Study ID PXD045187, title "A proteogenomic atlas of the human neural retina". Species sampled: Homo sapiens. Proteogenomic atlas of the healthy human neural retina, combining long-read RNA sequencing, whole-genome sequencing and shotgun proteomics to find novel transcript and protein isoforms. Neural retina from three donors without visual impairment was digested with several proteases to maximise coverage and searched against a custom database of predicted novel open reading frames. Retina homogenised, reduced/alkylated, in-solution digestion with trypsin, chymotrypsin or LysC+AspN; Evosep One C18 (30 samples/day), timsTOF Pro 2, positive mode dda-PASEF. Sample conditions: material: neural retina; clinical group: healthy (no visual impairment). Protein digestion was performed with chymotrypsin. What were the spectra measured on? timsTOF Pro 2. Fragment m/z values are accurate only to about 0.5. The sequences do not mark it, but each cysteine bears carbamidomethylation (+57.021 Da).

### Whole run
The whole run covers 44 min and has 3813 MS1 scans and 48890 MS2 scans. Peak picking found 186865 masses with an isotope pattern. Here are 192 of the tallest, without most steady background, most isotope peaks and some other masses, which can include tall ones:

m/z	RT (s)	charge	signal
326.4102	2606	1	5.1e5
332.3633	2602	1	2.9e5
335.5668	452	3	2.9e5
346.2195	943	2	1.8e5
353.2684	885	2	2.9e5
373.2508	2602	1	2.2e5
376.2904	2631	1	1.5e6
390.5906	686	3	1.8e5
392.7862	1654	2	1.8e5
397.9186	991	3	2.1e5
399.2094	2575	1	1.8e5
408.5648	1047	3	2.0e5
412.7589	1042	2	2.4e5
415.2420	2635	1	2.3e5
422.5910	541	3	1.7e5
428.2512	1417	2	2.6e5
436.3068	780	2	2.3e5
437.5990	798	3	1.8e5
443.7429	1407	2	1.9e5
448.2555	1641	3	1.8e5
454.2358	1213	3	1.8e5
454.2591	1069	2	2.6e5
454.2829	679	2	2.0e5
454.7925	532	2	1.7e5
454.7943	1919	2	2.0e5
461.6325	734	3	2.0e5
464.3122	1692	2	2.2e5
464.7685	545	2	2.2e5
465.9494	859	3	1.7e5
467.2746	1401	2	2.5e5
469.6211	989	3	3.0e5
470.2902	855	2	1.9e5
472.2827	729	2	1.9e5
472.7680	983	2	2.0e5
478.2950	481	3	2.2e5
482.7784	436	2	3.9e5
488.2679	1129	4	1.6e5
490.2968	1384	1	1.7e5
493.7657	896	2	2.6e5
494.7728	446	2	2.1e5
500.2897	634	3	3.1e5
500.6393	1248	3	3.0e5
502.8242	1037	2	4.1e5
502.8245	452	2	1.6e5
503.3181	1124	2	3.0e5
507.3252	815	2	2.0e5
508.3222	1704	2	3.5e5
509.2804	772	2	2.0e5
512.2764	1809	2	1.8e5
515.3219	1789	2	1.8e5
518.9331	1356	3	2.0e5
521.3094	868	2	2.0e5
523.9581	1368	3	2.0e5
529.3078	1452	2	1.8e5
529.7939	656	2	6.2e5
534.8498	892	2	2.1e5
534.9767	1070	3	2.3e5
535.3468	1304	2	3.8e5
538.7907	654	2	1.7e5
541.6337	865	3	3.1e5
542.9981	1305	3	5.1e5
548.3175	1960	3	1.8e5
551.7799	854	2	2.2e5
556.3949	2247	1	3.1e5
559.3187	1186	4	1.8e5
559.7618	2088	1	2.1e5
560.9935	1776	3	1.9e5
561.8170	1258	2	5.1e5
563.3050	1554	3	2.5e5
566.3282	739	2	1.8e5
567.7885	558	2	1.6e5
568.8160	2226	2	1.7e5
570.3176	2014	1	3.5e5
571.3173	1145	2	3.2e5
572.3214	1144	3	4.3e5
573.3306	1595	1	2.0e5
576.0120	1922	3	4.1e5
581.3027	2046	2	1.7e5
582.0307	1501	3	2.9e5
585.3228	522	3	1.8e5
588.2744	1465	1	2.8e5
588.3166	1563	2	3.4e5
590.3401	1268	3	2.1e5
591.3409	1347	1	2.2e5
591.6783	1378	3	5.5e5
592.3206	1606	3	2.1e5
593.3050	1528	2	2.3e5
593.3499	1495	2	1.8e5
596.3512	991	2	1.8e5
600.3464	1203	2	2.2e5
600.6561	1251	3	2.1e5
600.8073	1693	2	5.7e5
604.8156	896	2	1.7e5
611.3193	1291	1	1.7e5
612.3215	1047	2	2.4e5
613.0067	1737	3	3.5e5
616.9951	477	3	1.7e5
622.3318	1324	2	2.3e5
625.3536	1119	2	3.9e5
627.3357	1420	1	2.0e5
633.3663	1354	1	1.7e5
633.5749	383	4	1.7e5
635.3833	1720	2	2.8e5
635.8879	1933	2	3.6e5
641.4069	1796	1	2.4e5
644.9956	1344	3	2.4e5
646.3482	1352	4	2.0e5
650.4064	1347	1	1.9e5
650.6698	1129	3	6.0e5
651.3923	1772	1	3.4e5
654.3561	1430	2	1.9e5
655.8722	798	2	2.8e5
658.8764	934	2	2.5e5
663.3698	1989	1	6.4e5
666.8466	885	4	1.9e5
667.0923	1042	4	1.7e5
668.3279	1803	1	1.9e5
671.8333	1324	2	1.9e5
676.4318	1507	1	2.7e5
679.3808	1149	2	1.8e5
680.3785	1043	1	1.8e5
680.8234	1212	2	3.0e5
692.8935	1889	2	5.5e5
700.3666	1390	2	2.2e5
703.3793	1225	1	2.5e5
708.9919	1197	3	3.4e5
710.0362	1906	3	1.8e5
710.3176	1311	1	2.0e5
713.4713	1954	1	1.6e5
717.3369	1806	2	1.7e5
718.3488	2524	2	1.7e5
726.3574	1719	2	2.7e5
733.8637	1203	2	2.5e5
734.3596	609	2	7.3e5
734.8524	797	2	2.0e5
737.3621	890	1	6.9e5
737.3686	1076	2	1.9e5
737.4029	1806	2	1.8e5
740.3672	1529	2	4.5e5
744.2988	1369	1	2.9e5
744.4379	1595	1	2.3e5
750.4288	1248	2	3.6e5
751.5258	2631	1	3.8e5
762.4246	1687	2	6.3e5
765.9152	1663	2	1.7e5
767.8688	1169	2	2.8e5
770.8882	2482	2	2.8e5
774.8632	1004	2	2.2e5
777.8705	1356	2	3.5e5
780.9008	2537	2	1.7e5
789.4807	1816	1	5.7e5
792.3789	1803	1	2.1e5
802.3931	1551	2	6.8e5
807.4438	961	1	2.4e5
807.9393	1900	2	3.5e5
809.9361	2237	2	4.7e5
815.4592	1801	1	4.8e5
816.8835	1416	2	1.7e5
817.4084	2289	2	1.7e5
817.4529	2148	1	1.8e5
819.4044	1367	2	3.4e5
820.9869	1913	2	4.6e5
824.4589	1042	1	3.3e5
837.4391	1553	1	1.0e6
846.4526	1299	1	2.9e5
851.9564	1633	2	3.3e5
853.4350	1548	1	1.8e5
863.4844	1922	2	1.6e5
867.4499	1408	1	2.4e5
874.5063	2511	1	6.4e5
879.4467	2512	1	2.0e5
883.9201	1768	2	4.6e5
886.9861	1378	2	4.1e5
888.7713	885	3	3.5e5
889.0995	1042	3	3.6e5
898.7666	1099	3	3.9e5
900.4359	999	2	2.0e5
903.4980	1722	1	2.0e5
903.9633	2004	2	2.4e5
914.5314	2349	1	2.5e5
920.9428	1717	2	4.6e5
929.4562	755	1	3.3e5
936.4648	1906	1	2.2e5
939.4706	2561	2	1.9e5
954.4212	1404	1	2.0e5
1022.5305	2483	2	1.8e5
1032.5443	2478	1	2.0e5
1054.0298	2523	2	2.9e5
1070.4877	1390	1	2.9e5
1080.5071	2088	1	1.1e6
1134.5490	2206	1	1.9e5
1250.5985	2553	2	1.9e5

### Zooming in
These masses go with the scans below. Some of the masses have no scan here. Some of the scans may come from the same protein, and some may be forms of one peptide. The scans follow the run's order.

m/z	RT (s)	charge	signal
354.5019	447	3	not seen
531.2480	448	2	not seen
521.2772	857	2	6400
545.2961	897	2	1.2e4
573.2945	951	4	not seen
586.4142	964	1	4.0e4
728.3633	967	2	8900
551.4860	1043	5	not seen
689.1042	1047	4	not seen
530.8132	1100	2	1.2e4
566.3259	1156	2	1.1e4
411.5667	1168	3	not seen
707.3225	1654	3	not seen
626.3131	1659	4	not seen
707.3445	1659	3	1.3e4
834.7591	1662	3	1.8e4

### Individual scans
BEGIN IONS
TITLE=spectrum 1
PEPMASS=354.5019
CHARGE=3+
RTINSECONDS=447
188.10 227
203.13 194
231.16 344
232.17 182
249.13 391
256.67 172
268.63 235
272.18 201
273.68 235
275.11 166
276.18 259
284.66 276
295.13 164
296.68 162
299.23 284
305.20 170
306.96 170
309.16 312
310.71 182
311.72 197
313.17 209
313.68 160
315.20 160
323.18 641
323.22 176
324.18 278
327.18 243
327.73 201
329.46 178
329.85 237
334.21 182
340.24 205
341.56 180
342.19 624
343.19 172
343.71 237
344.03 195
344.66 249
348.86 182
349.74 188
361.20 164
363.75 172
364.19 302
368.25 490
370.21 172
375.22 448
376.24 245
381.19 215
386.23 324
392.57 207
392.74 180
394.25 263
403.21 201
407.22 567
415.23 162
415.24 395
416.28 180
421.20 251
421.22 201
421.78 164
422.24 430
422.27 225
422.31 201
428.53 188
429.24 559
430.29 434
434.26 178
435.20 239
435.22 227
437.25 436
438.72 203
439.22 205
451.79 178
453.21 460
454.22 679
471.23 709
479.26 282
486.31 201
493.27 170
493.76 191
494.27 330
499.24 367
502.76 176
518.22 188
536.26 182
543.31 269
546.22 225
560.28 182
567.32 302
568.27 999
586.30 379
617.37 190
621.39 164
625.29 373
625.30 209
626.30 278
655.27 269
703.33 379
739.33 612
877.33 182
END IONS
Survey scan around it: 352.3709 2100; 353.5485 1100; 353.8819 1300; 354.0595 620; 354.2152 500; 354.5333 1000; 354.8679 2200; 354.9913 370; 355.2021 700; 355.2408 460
Best match: GKHNGPEHW, near certain
From: Carbonic anhydrase 2 (CA2, P00918)
Fragment matches:
y4+ 568.27
y3+ 471.23
b3+ 323.18
y2+ 342.19
y6+ 739.33
b8++ 429.24
b4+ 437.25
y5+ 625.29
b5+ 494.27
y4++ 284.66
y5++ 313.17
y7++ 438.72
y8++ 502.76
y6++ 370.21
b3-H2O+ 305.20

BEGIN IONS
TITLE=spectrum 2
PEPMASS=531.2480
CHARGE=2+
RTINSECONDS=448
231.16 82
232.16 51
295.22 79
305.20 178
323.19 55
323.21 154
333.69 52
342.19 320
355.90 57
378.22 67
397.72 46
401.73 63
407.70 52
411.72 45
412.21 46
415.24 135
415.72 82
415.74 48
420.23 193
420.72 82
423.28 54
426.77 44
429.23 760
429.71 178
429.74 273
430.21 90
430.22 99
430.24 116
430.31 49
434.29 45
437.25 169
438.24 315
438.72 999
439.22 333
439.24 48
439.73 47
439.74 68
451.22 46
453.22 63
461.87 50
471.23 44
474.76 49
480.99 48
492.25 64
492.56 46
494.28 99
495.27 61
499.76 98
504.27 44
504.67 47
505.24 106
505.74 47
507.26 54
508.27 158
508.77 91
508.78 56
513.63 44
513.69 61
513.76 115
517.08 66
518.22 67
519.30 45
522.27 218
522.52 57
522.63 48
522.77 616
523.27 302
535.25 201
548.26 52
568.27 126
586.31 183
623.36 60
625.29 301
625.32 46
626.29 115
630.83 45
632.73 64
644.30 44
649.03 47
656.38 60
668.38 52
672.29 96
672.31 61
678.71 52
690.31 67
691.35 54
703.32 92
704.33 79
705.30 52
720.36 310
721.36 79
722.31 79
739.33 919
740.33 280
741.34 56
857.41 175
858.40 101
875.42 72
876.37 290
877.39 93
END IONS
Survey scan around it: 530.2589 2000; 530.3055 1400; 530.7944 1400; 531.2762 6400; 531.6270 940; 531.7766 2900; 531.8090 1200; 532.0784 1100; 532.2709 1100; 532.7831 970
Same neutral mass as scan 1, in a different charge state and at about the same time. The peaks in common include that scan's b5+, b8++, y2+, y3+, y4+, y5+, y6+ and y7++.
Best match: GKHNGPEHW, near certain
From: Carbonic anhydrase 2 (CA2, P00918)
Fragment matches:
y7++ 438.72
y6+ 739.33
b8++ 429.23
y2+ 342.19
b7+ 720.36
y5+ 625.29
y7+ 876.37
y6+ M+1 740.33
p-H2O++ 522.27
b4-NH3+ 420.23
b3-H2O+ 305.20
b8+ 857.41
b4+ 437.25
b3+ 323.21
y4+ 568.27
b5+ 494.28
y7+ M+1 877.39
b7-NH3+ 703.32
a3+ 295.22
y6-NH3+ 722.31
y3-H2O+ 453.22
y3+ 471.23

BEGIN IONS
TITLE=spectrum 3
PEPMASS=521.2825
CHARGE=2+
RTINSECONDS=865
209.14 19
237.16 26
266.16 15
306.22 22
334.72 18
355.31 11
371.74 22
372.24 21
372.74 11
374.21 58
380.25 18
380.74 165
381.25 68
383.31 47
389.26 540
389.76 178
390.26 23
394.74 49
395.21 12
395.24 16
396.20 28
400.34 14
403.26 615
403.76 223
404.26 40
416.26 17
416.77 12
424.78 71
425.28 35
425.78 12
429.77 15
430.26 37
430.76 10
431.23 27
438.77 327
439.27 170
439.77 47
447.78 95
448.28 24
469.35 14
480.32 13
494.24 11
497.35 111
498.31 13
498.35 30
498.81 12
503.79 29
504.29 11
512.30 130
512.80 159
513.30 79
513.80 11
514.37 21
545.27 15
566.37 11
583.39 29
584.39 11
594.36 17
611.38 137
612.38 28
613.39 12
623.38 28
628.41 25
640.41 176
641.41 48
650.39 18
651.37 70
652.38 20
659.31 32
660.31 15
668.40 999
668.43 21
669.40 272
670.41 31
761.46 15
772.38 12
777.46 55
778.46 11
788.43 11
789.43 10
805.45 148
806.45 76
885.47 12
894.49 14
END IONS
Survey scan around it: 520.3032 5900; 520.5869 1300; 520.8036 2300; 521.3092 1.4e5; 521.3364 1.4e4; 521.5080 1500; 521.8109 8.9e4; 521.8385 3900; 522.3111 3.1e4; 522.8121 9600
Best match: RILNNGHAF, near certain
From: Carbonic anhydrase 2 (CA2, P00918)
Fragment matches:
b6+ 668.40
b7++ 403.26
b8++ 438.77
a6+ 640.41
b7+ 805.45
b5+ 611.38
p-H2O++ 512.30
b4+ 497.35
b7+ M+1 806.45
b6-NH3+ 651.37
y3+ 374.21
a7+ 777.46
b3+ 383.31
y6+ 659.31
a5+ 583.39
b5+ M+1 612.38
y2+ 237.16
b6-NH3+ M+1 652.38
y6+ M+1 660.31
b4+ M+1 498.31

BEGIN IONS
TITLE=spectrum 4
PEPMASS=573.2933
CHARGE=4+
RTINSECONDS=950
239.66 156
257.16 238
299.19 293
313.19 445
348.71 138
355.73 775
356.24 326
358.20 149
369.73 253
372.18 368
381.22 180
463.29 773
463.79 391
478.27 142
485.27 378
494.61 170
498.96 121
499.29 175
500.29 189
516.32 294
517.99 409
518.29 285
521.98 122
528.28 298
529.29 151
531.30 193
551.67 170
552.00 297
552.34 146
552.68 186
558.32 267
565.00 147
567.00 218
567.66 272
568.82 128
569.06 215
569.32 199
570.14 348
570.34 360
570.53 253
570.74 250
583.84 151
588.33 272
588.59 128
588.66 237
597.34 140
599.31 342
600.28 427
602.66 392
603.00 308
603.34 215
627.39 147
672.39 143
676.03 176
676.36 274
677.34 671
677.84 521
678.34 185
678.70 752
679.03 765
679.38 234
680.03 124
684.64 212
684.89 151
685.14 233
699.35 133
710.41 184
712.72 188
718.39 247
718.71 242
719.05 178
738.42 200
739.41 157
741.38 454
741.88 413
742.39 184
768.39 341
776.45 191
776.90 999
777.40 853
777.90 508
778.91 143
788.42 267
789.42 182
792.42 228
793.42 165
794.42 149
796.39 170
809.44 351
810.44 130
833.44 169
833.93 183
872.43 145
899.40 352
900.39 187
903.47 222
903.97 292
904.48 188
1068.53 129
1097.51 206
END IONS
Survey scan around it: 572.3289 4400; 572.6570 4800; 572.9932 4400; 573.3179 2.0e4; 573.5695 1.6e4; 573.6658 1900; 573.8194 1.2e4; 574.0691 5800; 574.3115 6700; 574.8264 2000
Best match: HKDFPIAKGERQSPVDIDTH, near certain
From: Carbonic anhydrase 2 (CA2, P00918)
Fragment matches:
y14++ 776.90
b18+++ 679.03
y12++ 677.34
y13++ 741.38
b5++ 313.19
y5+ 600.28
y4+ 485.27
y3+ 372.18
b7+ 809.44
b16+++ 603.00
b4+ 528.28
y2+ 257.16
b16++ 903.47
p-H2O++++ 569.06
b6+ 738.42
b3+ 381.22
y7+ 796.39
y15++ 833.44
y6+ 699.35
b7+ M+1 810.44

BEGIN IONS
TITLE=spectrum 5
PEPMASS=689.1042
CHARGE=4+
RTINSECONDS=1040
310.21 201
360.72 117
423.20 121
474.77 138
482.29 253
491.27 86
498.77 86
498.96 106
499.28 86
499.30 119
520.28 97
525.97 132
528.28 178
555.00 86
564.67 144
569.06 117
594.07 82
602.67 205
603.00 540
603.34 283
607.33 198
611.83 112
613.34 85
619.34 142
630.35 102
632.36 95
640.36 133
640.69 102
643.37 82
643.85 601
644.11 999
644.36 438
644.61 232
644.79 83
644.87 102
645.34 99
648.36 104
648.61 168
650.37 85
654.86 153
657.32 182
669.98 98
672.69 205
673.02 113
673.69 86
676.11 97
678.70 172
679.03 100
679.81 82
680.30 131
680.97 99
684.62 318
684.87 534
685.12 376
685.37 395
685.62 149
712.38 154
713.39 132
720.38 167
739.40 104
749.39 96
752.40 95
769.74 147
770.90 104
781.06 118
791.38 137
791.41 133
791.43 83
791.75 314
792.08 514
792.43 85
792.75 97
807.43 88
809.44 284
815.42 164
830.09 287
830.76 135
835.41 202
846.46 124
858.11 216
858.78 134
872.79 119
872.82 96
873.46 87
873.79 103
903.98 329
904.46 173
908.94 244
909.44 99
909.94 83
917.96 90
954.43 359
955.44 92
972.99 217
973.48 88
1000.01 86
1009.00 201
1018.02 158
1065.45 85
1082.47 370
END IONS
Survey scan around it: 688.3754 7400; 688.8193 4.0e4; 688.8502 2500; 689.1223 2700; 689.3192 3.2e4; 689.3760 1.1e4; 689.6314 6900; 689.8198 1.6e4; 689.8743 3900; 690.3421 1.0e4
Against scan 4, the neutral mass is about 463.24 Da heavier. Recurring here: scan 4's b4+, b7+ and b16+++. Moved by the same mass, divided by the ion's charge: that scan's y2+ to 720.38 (y6+ here), y3+ to 835.41 (y7+ here), y12++ to 908.94 (y16++ here), y13++ to 972.99 (y17++ here).
Best match: HKDFPIAKGERQSPVDIDTHTAKY, near certain
From: Carbonic anhydrase 2 (CA2, P00918)
Fragment matches:
b16+++ 603.00
p-H2O++++ 684.87
b21+++ or y21+++ 791.75
b7+ 809.44
y4+ 482.29
y16++ 908.94
y17++ 972.99
y7+ 835.41
y2+ 310.21
b4+ 528.28
y6+ 720.38
y5+ 619.34

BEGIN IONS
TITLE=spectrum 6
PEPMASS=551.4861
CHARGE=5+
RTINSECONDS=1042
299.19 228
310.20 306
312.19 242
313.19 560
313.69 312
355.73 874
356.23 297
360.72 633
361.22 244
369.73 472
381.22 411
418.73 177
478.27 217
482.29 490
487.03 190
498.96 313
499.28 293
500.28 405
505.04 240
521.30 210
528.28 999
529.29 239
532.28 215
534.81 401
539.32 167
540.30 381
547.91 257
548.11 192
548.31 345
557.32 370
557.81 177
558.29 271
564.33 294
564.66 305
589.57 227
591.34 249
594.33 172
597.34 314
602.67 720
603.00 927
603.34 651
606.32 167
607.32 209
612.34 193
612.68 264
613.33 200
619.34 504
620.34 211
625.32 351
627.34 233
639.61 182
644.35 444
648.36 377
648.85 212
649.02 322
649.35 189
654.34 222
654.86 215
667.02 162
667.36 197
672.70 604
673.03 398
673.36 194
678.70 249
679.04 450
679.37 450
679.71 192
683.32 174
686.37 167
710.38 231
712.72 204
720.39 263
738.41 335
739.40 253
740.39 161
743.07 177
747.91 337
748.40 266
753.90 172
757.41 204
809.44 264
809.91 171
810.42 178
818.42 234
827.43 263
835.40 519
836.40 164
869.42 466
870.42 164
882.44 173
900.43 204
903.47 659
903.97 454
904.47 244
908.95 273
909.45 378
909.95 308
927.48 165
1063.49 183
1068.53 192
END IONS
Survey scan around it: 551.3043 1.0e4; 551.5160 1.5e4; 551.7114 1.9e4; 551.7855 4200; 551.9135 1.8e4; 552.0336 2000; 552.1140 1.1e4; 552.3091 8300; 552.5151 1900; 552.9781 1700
The same neutral mass as scan 5, at another charge and at about the same time. Recurring here: that scan's b4+, b7+, y2+, y4+, y5+, y6+, y7+ and y16++.
Best match: HKDFPIAKGERQSPVDIDTHTAKY, near certain
From: Carbonic anhydrase 2 (CA2, P00918)
Fragment matches:
b4+ 528.28
b16++ 903.47
b5++ 313.19
y7+ 835.40
y5+ 619.34
y4+ 482.29
b6++ 369.73
y3+ or b3+ 381.22
b5+ 625.32
b13++ 747.91
b6+ 738.41
y2+ 310.20
y16++ 908.95
b7+ 809.44
y6+ 720.39
b4+ M+1 529.29
y7-NH3+ 818.42
a6+ or y19+++ 710.38
y5+ M+1 620.34
b5-H2O+ 607.32
y9+ 1063.49
y7+ M+1 836.40

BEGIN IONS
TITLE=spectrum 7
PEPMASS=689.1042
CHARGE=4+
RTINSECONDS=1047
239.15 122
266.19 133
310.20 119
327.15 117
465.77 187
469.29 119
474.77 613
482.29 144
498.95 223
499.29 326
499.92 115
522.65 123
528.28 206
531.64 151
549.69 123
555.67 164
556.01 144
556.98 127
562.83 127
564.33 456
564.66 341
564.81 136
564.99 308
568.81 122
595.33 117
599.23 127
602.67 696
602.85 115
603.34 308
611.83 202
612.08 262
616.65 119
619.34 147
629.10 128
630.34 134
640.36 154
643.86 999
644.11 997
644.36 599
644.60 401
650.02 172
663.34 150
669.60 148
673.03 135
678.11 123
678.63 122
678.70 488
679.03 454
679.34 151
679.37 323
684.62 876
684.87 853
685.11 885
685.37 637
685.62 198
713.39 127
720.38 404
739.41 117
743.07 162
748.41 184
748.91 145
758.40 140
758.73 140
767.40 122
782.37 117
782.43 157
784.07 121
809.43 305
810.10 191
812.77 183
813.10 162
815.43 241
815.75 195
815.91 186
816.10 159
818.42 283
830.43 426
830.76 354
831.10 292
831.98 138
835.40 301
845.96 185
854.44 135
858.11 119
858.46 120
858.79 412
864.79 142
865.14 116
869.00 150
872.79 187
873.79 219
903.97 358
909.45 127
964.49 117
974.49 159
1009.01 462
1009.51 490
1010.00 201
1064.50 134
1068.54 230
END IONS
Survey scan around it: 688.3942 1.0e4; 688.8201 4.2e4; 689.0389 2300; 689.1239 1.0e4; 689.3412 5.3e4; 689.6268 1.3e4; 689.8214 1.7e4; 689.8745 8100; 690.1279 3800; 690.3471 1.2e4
Same precursor as scan 5 and at about the same time. Shared peaks include that scan's b4+, b7+, y2+, y4+, y5+, y6+ and y7+.
Best match: HKDFPIAKGERQSPVDIDTHTAKY, near certain
From: Carbonic anhydrase 2 (CA2, P00918)
Fragment matches:
p-H2O++++ 684.62
y8++ 474.77
b18+++ 679.03
y22+++ 830.43
y6+ 720.38
b15+++ 564.66
b13+++ 499.29
b7+ 809.43
y7+ 835.40
b4+ 528.28
y14++ 815.91
b15++ 845.96
y5+ 619.34
y4+ 482.29
b2+ 266.19
y2+ 310.20
b8++ 469.29

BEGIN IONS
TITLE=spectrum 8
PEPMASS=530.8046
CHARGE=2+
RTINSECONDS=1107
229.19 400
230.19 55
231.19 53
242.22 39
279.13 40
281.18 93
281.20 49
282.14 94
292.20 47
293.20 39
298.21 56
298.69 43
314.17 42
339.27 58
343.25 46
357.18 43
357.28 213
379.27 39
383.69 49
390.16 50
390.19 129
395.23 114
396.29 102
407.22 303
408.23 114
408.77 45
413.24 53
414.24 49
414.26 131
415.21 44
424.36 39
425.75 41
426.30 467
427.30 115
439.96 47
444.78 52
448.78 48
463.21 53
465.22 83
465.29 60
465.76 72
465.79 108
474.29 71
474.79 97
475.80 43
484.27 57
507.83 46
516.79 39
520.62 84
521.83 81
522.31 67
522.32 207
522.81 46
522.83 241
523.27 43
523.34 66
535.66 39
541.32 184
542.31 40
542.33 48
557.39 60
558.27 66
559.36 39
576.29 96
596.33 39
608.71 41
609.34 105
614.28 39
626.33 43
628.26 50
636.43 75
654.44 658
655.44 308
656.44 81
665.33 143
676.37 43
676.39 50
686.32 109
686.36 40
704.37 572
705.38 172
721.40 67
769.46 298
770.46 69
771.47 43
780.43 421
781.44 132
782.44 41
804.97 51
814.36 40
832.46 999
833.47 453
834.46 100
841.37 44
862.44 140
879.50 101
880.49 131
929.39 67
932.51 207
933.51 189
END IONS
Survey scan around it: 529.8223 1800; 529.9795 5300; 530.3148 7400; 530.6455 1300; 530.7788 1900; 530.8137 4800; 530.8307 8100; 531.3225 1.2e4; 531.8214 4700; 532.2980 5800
Best match: KYDPSLKPL, near certain
From: Carbonic anhydrase 2 (CA2, P00918)
Fragment matches:
b7+ 832.46
y6+ 654.44
b6+ 704.37
b7+ M+1 833.47
y2+ 229.19
y6+ M+1 655.44
b3+ 407.22
y7+ 769.46
y3+ 357.28
y8+ 932.51
b6+ M+1 705.38
b3-NH3+ 390.19
b3+ M+1 408.23
b6-H2O+ 686.32
b8++ 465.22
y6-H2O+ 636.43
y7+ M+1 770.46
y5+ 557.39
y3-H2O+ 339.27
b2+ 292.20
a3+ 379.27

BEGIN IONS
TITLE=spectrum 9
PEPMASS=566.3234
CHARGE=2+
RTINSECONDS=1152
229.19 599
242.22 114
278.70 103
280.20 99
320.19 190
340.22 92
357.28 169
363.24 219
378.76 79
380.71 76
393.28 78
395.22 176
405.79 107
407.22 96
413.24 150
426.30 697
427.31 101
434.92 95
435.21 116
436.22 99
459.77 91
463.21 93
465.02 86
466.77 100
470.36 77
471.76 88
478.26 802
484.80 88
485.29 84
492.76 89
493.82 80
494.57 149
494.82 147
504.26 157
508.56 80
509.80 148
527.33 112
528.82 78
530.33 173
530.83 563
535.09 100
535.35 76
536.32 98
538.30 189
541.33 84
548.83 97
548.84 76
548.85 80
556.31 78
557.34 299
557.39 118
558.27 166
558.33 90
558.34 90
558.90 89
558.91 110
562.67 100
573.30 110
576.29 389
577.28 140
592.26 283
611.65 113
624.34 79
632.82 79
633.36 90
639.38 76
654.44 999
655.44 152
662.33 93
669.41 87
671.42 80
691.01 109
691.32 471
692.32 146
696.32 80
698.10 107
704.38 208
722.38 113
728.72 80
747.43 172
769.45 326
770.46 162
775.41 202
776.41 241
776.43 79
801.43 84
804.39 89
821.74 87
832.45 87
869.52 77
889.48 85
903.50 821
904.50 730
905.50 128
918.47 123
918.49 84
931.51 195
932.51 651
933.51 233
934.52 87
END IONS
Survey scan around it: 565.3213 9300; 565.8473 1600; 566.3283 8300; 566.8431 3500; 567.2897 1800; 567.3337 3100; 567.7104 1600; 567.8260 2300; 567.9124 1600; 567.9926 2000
Compared with scan 8, the neutral mass is about 71.04 Da heavier. Recurring here: that scan's y2+, y3+, y5+, y6+, y7+ and y8+. Shifted by that mass: that scan's b2+ to 363.24 (b3+ here), b3+ to 478.26 (b4+ here), b6+ to 775.41 (b7+ here), b7+ to 903.50 (b8+ here).
Best match: AKYDPSLKPL, near certain
From: Carbonic anhydrase 2 (CA2, P00918)
Fragment matches:
y6+ 654.44
b8+ 903.50
b4+ 478.26
y8+ 932.51
y2+ 229.19
y9++ 530.83
y7+ 769.45
y8+ M+1 933.51
b3+ 363.24
b7+ 775.41
y3+ 357.28
y7+ M+1 770.46
y6+ M+1 655.44
y5+ 557.39
b6+ 662.33
y3-NH3+ 340.22
y4+ 470.36

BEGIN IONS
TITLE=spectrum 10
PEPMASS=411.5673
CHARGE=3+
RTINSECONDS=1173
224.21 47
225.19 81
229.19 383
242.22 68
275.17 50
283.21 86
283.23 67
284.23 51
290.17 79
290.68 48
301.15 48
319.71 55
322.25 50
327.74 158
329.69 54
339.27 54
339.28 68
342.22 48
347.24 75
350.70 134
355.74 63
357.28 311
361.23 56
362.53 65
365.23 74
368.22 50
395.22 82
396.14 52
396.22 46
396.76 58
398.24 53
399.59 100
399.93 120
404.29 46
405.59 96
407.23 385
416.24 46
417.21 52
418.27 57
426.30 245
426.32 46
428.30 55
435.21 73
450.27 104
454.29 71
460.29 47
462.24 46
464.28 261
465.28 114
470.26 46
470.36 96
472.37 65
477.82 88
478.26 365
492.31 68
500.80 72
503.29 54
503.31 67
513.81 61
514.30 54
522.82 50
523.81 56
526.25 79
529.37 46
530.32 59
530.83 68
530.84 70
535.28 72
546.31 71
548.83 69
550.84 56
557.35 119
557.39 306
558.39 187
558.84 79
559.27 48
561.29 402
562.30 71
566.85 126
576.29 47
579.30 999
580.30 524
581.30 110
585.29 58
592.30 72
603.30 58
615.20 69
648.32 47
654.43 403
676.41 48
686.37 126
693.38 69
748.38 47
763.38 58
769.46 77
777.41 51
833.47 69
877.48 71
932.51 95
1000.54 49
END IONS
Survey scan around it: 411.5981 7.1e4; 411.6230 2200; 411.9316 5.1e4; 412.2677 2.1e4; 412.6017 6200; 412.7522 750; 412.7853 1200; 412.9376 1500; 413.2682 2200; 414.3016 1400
Against scan 9, the neutral mass is about 101.05 Da heavier. Recurring here: that scan's y2+, y3+, y4+, y5+, y6+, y7+, y8+ and y9++. Moved by the same mass: scan 9's b3+ to 464.28 (b4+ here), b4+ to 579.30 (b5+ here), b6+ to 763.38 (b7+ here).
Best match: TAKYDPSLKPL, near certain
From: Carbonic anhydrase 2 (CA2, P00918)
Fragment matches:
b5+ 579.30
y6+ 654.43
b5-H2O+ 561.29
y2+ 229.19
y3+ 357.28
y5+ 557.39
b4+ 464.28
y6++ 327.74
y4+ 470.36
p-H2O+++ 405.59
y8+ 932.51
b3-H2O+ 283.21
y7+ 769.46
y9++ 530.84
b7+ 763.38
b3+ 301.15
b6+ 676.41

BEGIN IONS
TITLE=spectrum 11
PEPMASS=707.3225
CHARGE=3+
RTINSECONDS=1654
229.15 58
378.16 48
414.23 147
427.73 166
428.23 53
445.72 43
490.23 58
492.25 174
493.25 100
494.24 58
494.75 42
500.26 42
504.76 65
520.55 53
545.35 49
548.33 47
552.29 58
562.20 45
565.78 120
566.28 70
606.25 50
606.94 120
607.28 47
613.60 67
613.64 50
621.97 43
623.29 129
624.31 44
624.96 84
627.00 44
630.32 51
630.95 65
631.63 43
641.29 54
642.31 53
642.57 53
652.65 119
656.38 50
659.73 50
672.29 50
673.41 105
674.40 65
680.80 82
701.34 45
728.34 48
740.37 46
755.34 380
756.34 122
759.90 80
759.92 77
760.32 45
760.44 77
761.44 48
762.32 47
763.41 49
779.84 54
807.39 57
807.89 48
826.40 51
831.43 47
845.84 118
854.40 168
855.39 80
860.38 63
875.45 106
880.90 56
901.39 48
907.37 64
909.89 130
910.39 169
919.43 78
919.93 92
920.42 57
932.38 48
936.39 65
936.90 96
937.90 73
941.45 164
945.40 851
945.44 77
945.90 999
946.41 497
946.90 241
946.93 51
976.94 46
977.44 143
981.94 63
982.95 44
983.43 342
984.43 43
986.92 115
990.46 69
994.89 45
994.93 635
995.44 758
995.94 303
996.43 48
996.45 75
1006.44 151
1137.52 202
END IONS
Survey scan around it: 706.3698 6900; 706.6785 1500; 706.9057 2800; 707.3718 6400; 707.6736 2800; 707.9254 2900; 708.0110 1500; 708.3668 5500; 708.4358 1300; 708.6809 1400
Best match: NNGHAFNVEFDDSQDKAVL, near certain
From: Carbonic anhydrase 2 (CA2, P00918)
Fragment matches:
b17++ 945.90
b18++ 995.44
b7+ 755.34
b9+ 983.43
y10+ 1137.52
b9++ 492.25
b8+ 854.40
b8++ 427.73
b16++ 909.89
b11++ or b6-H2O+ 623.29
b7+ M+1 756.34
b10++ 565.78
b15++ 845.84
y8+ 875.45
y6+ 673.41
b12++ 680.80
b8+ M+1 855.39
y7+ 760.44
y9+ 990.46
b2+ 229.15
b6+ 641.29
y5+ 545.35
y7+ M+1 761.44
y13++ 740.37
b9+ M+1 984.43

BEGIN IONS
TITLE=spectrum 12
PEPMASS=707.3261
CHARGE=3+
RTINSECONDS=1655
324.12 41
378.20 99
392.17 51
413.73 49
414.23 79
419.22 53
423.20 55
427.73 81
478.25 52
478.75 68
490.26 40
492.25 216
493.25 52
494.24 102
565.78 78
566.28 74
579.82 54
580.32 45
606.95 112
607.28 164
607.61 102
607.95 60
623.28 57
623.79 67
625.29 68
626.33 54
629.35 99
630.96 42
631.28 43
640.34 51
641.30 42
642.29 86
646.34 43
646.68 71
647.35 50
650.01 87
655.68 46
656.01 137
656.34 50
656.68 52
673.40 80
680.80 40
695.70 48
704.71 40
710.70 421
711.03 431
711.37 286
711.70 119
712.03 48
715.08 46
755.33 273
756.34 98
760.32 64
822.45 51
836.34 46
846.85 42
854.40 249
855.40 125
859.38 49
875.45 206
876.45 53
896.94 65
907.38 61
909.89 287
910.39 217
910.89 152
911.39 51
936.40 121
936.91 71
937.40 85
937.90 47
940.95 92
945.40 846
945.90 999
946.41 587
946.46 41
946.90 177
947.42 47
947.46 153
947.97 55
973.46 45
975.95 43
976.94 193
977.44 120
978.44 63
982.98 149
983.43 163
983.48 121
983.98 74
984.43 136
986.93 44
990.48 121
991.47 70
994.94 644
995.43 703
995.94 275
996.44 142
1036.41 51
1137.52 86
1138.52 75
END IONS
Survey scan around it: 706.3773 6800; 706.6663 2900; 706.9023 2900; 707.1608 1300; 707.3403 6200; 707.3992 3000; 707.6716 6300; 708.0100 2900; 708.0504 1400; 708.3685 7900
Same precursor as scan 11 and at about the same time. The peaks in common include scan 11's b12++, b16++, b17++, b18++, y6+, y8+, y9+ and y10+.
Best match: NNGHAFNVEFDDSQDKAVL, near certain
From: Carbonic anhydrase 2 (CA2, P00918)
Fragment matches:
b17++ 945.90
b18++ 995.43
b16++ 909.89
b7+ 755.33
b8+ 854.40
b9++ 492.25
y8+ 875.45
b9+ 983.43
b8+ M+1 855.40
y9+ 990.48
b17-H2O++ 936.40
b5+ 494.24
b7++ 378.20
b7+ M+1 756.34
y10+ 1137.52
b8++ 427.73
y6+ 673.40
b10++ 565.78
y10+ M+1 1138.52
y9+ M+1 991.47
b4+ 423.20
y8+ M+1 876.45
y6-NH3+ 656.34
b8-H2O+ 836.34
b12++ 680.80

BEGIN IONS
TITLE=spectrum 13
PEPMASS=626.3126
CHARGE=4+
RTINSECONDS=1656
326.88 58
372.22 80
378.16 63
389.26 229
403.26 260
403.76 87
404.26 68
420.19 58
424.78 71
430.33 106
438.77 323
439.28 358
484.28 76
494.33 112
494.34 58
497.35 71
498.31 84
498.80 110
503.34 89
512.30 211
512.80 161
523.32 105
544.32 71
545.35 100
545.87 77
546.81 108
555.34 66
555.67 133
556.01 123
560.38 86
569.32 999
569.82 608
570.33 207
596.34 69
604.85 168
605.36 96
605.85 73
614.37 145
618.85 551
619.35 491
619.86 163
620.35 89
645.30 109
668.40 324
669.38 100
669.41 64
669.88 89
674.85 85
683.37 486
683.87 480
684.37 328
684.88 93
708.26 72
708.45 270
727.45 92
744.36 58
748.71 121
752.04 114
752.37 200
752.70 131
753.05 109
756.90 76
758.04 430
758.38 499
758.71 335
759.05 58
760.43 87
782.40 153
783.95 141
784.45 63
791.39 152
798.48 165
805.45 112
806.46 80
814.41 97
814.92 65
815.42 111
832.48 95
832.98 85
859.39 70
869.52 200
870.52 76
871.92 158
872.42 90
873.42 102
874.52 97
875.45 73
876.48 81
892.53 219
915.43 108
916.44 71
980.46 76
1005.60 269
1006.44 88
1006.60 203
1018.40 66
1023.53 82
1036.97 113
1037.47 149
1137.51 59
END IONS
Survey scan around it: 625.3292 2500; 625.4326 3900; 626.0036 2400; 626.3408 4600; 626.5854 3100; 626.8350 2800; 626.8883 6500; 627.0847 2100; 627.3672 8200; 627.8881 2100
Against scan 12, this peptide measures about 382.26 Da heavier. Moved by the same mass, divided by the ion's charge: that scan's b4+ to 805.45 (b7+ here), b5+ to 876.48 (b8+ here), b8++ to 618.85 (b11++ here), b10++ to 756.90 (b13++ here), b12++ to 871.92 (b15++ here).
Best match: RILNNGHAFNVEFDDSQDKAVL, near certain
From: Carbonic anhydrase 2 (CA2, P00918)
Fragment matches:
b10++ or y10++ 569.32
b11++ 618.85
b20+++ 758.38
y12++ or b12++ 683.37
b6+ 668.40
b8++ 438.77
b9-H2O+ 1005.60
b7++ 403.26
b9++ 512.30
b15++ 871.92
b18++ 1036.97
b7+ 805.45
b16++ 915.43
y4+ 430.33
b6+ M+1 669.38
y5+ 545.35
b9-H2O+ M+1 1006.44
y7+ 760.43
b9+ 1023.53
b8+ 876.48
b13++ 756.90
b4+ 497.35
b8-NH3+ 859.39

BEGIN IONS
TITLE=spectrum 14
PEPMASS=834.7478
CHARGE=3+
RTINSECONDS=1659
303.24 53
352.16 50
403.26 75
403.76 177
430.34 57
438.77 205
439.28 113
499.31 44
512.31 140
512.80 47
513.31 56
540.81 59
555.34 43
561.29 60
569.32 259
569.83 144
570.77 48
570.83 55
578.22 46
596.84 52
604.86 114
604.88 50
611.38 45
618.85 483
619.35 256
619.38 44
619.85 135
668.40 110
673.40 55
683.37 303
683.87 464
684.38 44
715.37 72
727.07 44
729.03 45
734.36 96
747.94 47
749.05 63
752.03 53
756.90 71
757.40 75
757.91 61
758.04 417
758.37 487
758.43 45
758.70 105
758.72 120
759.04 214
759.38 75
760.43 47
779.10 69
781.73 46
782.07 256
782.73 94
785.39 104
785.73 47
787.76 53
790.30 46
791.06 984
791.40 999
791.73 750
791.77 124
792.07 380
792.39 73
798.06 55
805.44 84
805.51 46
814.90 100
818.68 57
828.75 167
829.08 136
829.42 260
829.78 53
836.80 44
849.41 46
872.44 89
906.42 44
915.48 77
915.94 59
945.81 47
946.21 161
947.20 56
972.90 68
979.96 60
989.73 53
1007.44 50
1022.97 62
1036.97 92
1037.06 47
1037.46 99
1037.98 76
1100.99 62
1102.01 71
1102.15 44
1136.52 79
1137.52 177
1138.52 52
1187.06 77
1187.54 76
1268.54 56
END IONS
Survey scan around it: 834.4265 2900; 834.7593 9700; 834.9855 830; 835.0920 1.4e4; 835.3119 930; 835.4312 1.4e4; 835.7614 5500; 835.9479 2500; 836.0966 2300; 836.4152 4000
Same neutral mass as scan 13, in a different charge state and at about the same time. The peaks in common include that scan's b7+, b9++, b11++, b13++, b16++, b18++, b20+++ and y4+.
Best match: RILNNGHAFNVEFDDSQDKAVL, near certain
From: Carbonic anhydrase 2 (CA2, P00918)
Fragment matches:
b21+++ 791.40
b20+++ 758.37
b11++ 618.85
y12++ or b12++ 683.37
b10++ or y10++ 569.32
y10+ or b10+ 1137.52
p-H2O+++ 828.75
b9++ 512.31
b6+ 668.40
b14++ 814.90
b18++ 1037.46
b19+++ 734.36
y21+++ 782.73
b7+ 805.44
b16++ 915.48
b13++ 756.90
y4+ 430.34
y6+ 673.40
y15++ 849.41
b5+ 611.38

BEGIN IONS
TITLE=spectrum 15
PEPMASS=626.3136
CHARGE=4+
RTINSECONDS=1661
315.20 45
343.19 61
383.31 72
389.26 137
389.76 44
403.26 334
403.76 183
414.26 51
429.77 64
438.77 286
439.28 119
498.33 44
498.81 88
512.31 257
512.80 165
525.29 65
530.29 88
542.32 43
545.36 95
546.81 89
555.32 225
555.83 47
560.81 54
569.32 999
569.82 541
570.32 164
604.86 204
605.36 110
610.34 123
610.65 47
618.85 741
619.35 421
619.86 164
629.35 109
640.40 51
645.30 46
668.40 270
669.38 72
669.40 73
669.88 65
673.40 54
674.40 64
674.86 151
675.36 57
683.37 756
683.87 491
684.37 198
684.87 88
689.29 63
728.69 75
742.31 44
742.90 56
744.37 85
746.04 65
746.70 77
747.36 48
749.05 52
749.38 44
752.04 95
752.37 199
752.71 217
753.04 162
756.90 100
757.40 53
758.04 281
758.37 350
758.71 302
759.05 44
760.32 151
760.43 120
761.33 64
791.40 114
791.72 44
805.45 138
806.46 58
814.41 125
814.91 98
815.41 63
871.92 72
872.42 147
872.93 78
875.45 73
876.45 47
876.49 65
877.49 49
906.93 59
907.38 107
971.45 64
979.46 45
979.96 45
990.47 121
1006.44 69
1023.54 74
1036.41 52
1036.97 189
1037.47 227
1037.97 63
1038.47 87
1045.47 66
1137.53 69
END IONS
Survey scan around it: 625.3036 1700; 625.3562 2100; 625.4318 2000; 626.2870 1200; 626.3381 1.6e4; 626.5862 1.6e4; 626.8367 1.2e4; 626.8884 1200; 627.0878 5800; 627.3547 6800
Same neutral mass as scan 14, in a different charge state and at about the same time. The peaks in common include scan 14's b7+, b9++, b11++, b13++, b18++, b20+++, b21+++ and y6+.
Best match: RILNNGHAFNVEFDDSQDKAVL, near certain
From: Carbonic anhydrase 2 (CA2, P00918)
Fragment matches:
b10++ or y10++ 569.32
y12++ or b12++ 683.37
b11++ 618.85
b20+++ 758.37
b7++ 403.26
b6+ 668.40
b9++ 512.31
b18++ 1037.47
y7+ 760.32
b7+ 805.45
y9+ 990.47
b21+++ 791.40
b13++ 756.90
y5+ 545.36
b9+ 1023.54
y8+ 875.45
b3+ 383.31
b15++ 871.92
b6+ M+1 669.38
b7+ M+1 806.46
y6+ 673.40

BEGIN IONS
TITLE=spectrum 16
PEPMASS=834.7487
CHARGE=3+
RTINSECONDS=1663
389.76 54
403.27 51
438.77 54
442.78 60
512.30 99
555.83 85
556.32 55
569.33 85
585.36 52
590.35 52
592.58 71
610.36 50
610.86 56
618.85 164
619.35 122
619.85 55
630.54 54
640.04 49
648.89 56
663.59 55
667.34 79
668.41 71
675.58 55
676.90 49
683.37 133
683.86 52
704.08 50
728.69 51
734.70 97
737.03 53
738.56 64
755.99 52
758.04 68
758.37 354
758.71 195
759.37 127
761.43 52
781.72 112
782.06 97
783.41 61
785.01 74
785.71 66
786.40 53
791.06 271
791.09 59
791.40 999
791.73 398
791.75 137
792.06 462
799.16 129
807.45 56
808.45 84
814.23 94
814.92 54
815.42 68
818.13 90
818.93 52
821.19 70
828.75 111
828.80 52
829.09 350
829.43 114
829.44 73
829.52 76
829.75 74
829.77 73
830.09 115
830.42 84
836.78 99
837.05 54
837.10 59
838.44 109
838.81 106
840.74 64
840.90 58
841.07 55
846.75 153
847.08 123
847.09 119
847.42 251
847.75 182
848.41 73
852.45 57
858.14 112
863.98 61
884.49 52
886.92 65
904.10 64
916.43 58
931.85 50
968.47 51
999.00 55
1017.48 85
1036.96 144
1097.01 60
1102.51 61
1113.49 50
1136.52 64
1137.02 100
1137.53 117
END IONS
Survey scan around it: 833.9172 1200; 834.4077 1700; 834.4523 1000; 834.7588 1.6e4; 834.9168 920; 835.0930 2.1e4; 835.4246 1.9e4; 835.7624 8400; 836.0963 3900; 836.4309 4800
The same neutral mass as scan 15, at another charge and at about the same time. Recurring here: scan 15's b9++, b11++, b20+++ and b21+++.
Best match: RILNNGHAFNVEFDDSQDKAVL, very likely
From: Carbonic anhydrase 2 (CA2, P00918)
Fragment matches:
b21+++ 791.40
b20+++ 758.37
p-H2O+++ 829.09
b11++ 618.85
b18++ 1036.96
y12++ or b12++ 683.37
y10+ or b10+ 1137.53
b20++ 1137.02
b9++ 512.30
y14++ or b14++ 814.23
b10++ or y10++ 569.33

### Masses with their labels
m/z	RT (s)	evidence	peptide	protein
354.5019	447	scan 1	GKHNGPEHW	CA2
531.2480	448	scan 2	GKHNGPEHW	CA2
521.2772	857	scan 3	RILNNGHAF	CA2
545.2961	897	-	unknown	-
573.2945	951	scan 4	HKDFPIAKGERQSPVDIDTH	CA2
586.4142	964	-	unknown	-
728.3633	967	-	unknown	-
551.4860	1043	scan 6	HKDFPIAKGERQSPVDIDTHTAKY	CA2
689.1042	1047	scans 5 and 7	HKDFPIAKGERQSPVDIDTHTAKY	CA2
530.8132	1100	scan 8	KYDPSLKPL	CA2
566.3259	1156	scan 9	AKYDPSLKPL	CA2
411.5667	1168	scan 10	TAKYDPSLKPL	CA2
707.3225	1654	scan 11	NNGHAFNVEFDDSQDKAVL	CA2
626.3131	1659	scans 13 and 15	RILNNGHAFNVEFDDSQDKAVL	CA2
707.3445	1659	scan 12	NNGHAFNVEFDDSQDKAVL	CA2
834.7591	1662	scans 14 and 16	RILNNGHAFNVEFDDSQDKAVL	CA2

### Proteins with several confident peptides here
- Scans 1, 2, 3, 4, 5, 6, 7, 8, 9, 10, 11, 12, 13, 14, 15 and 16: 9 peptides of Carbonic anhydrase 2 (CA2, P00918). These scans cover residues 8-47 and 58-79 of its 260 residues.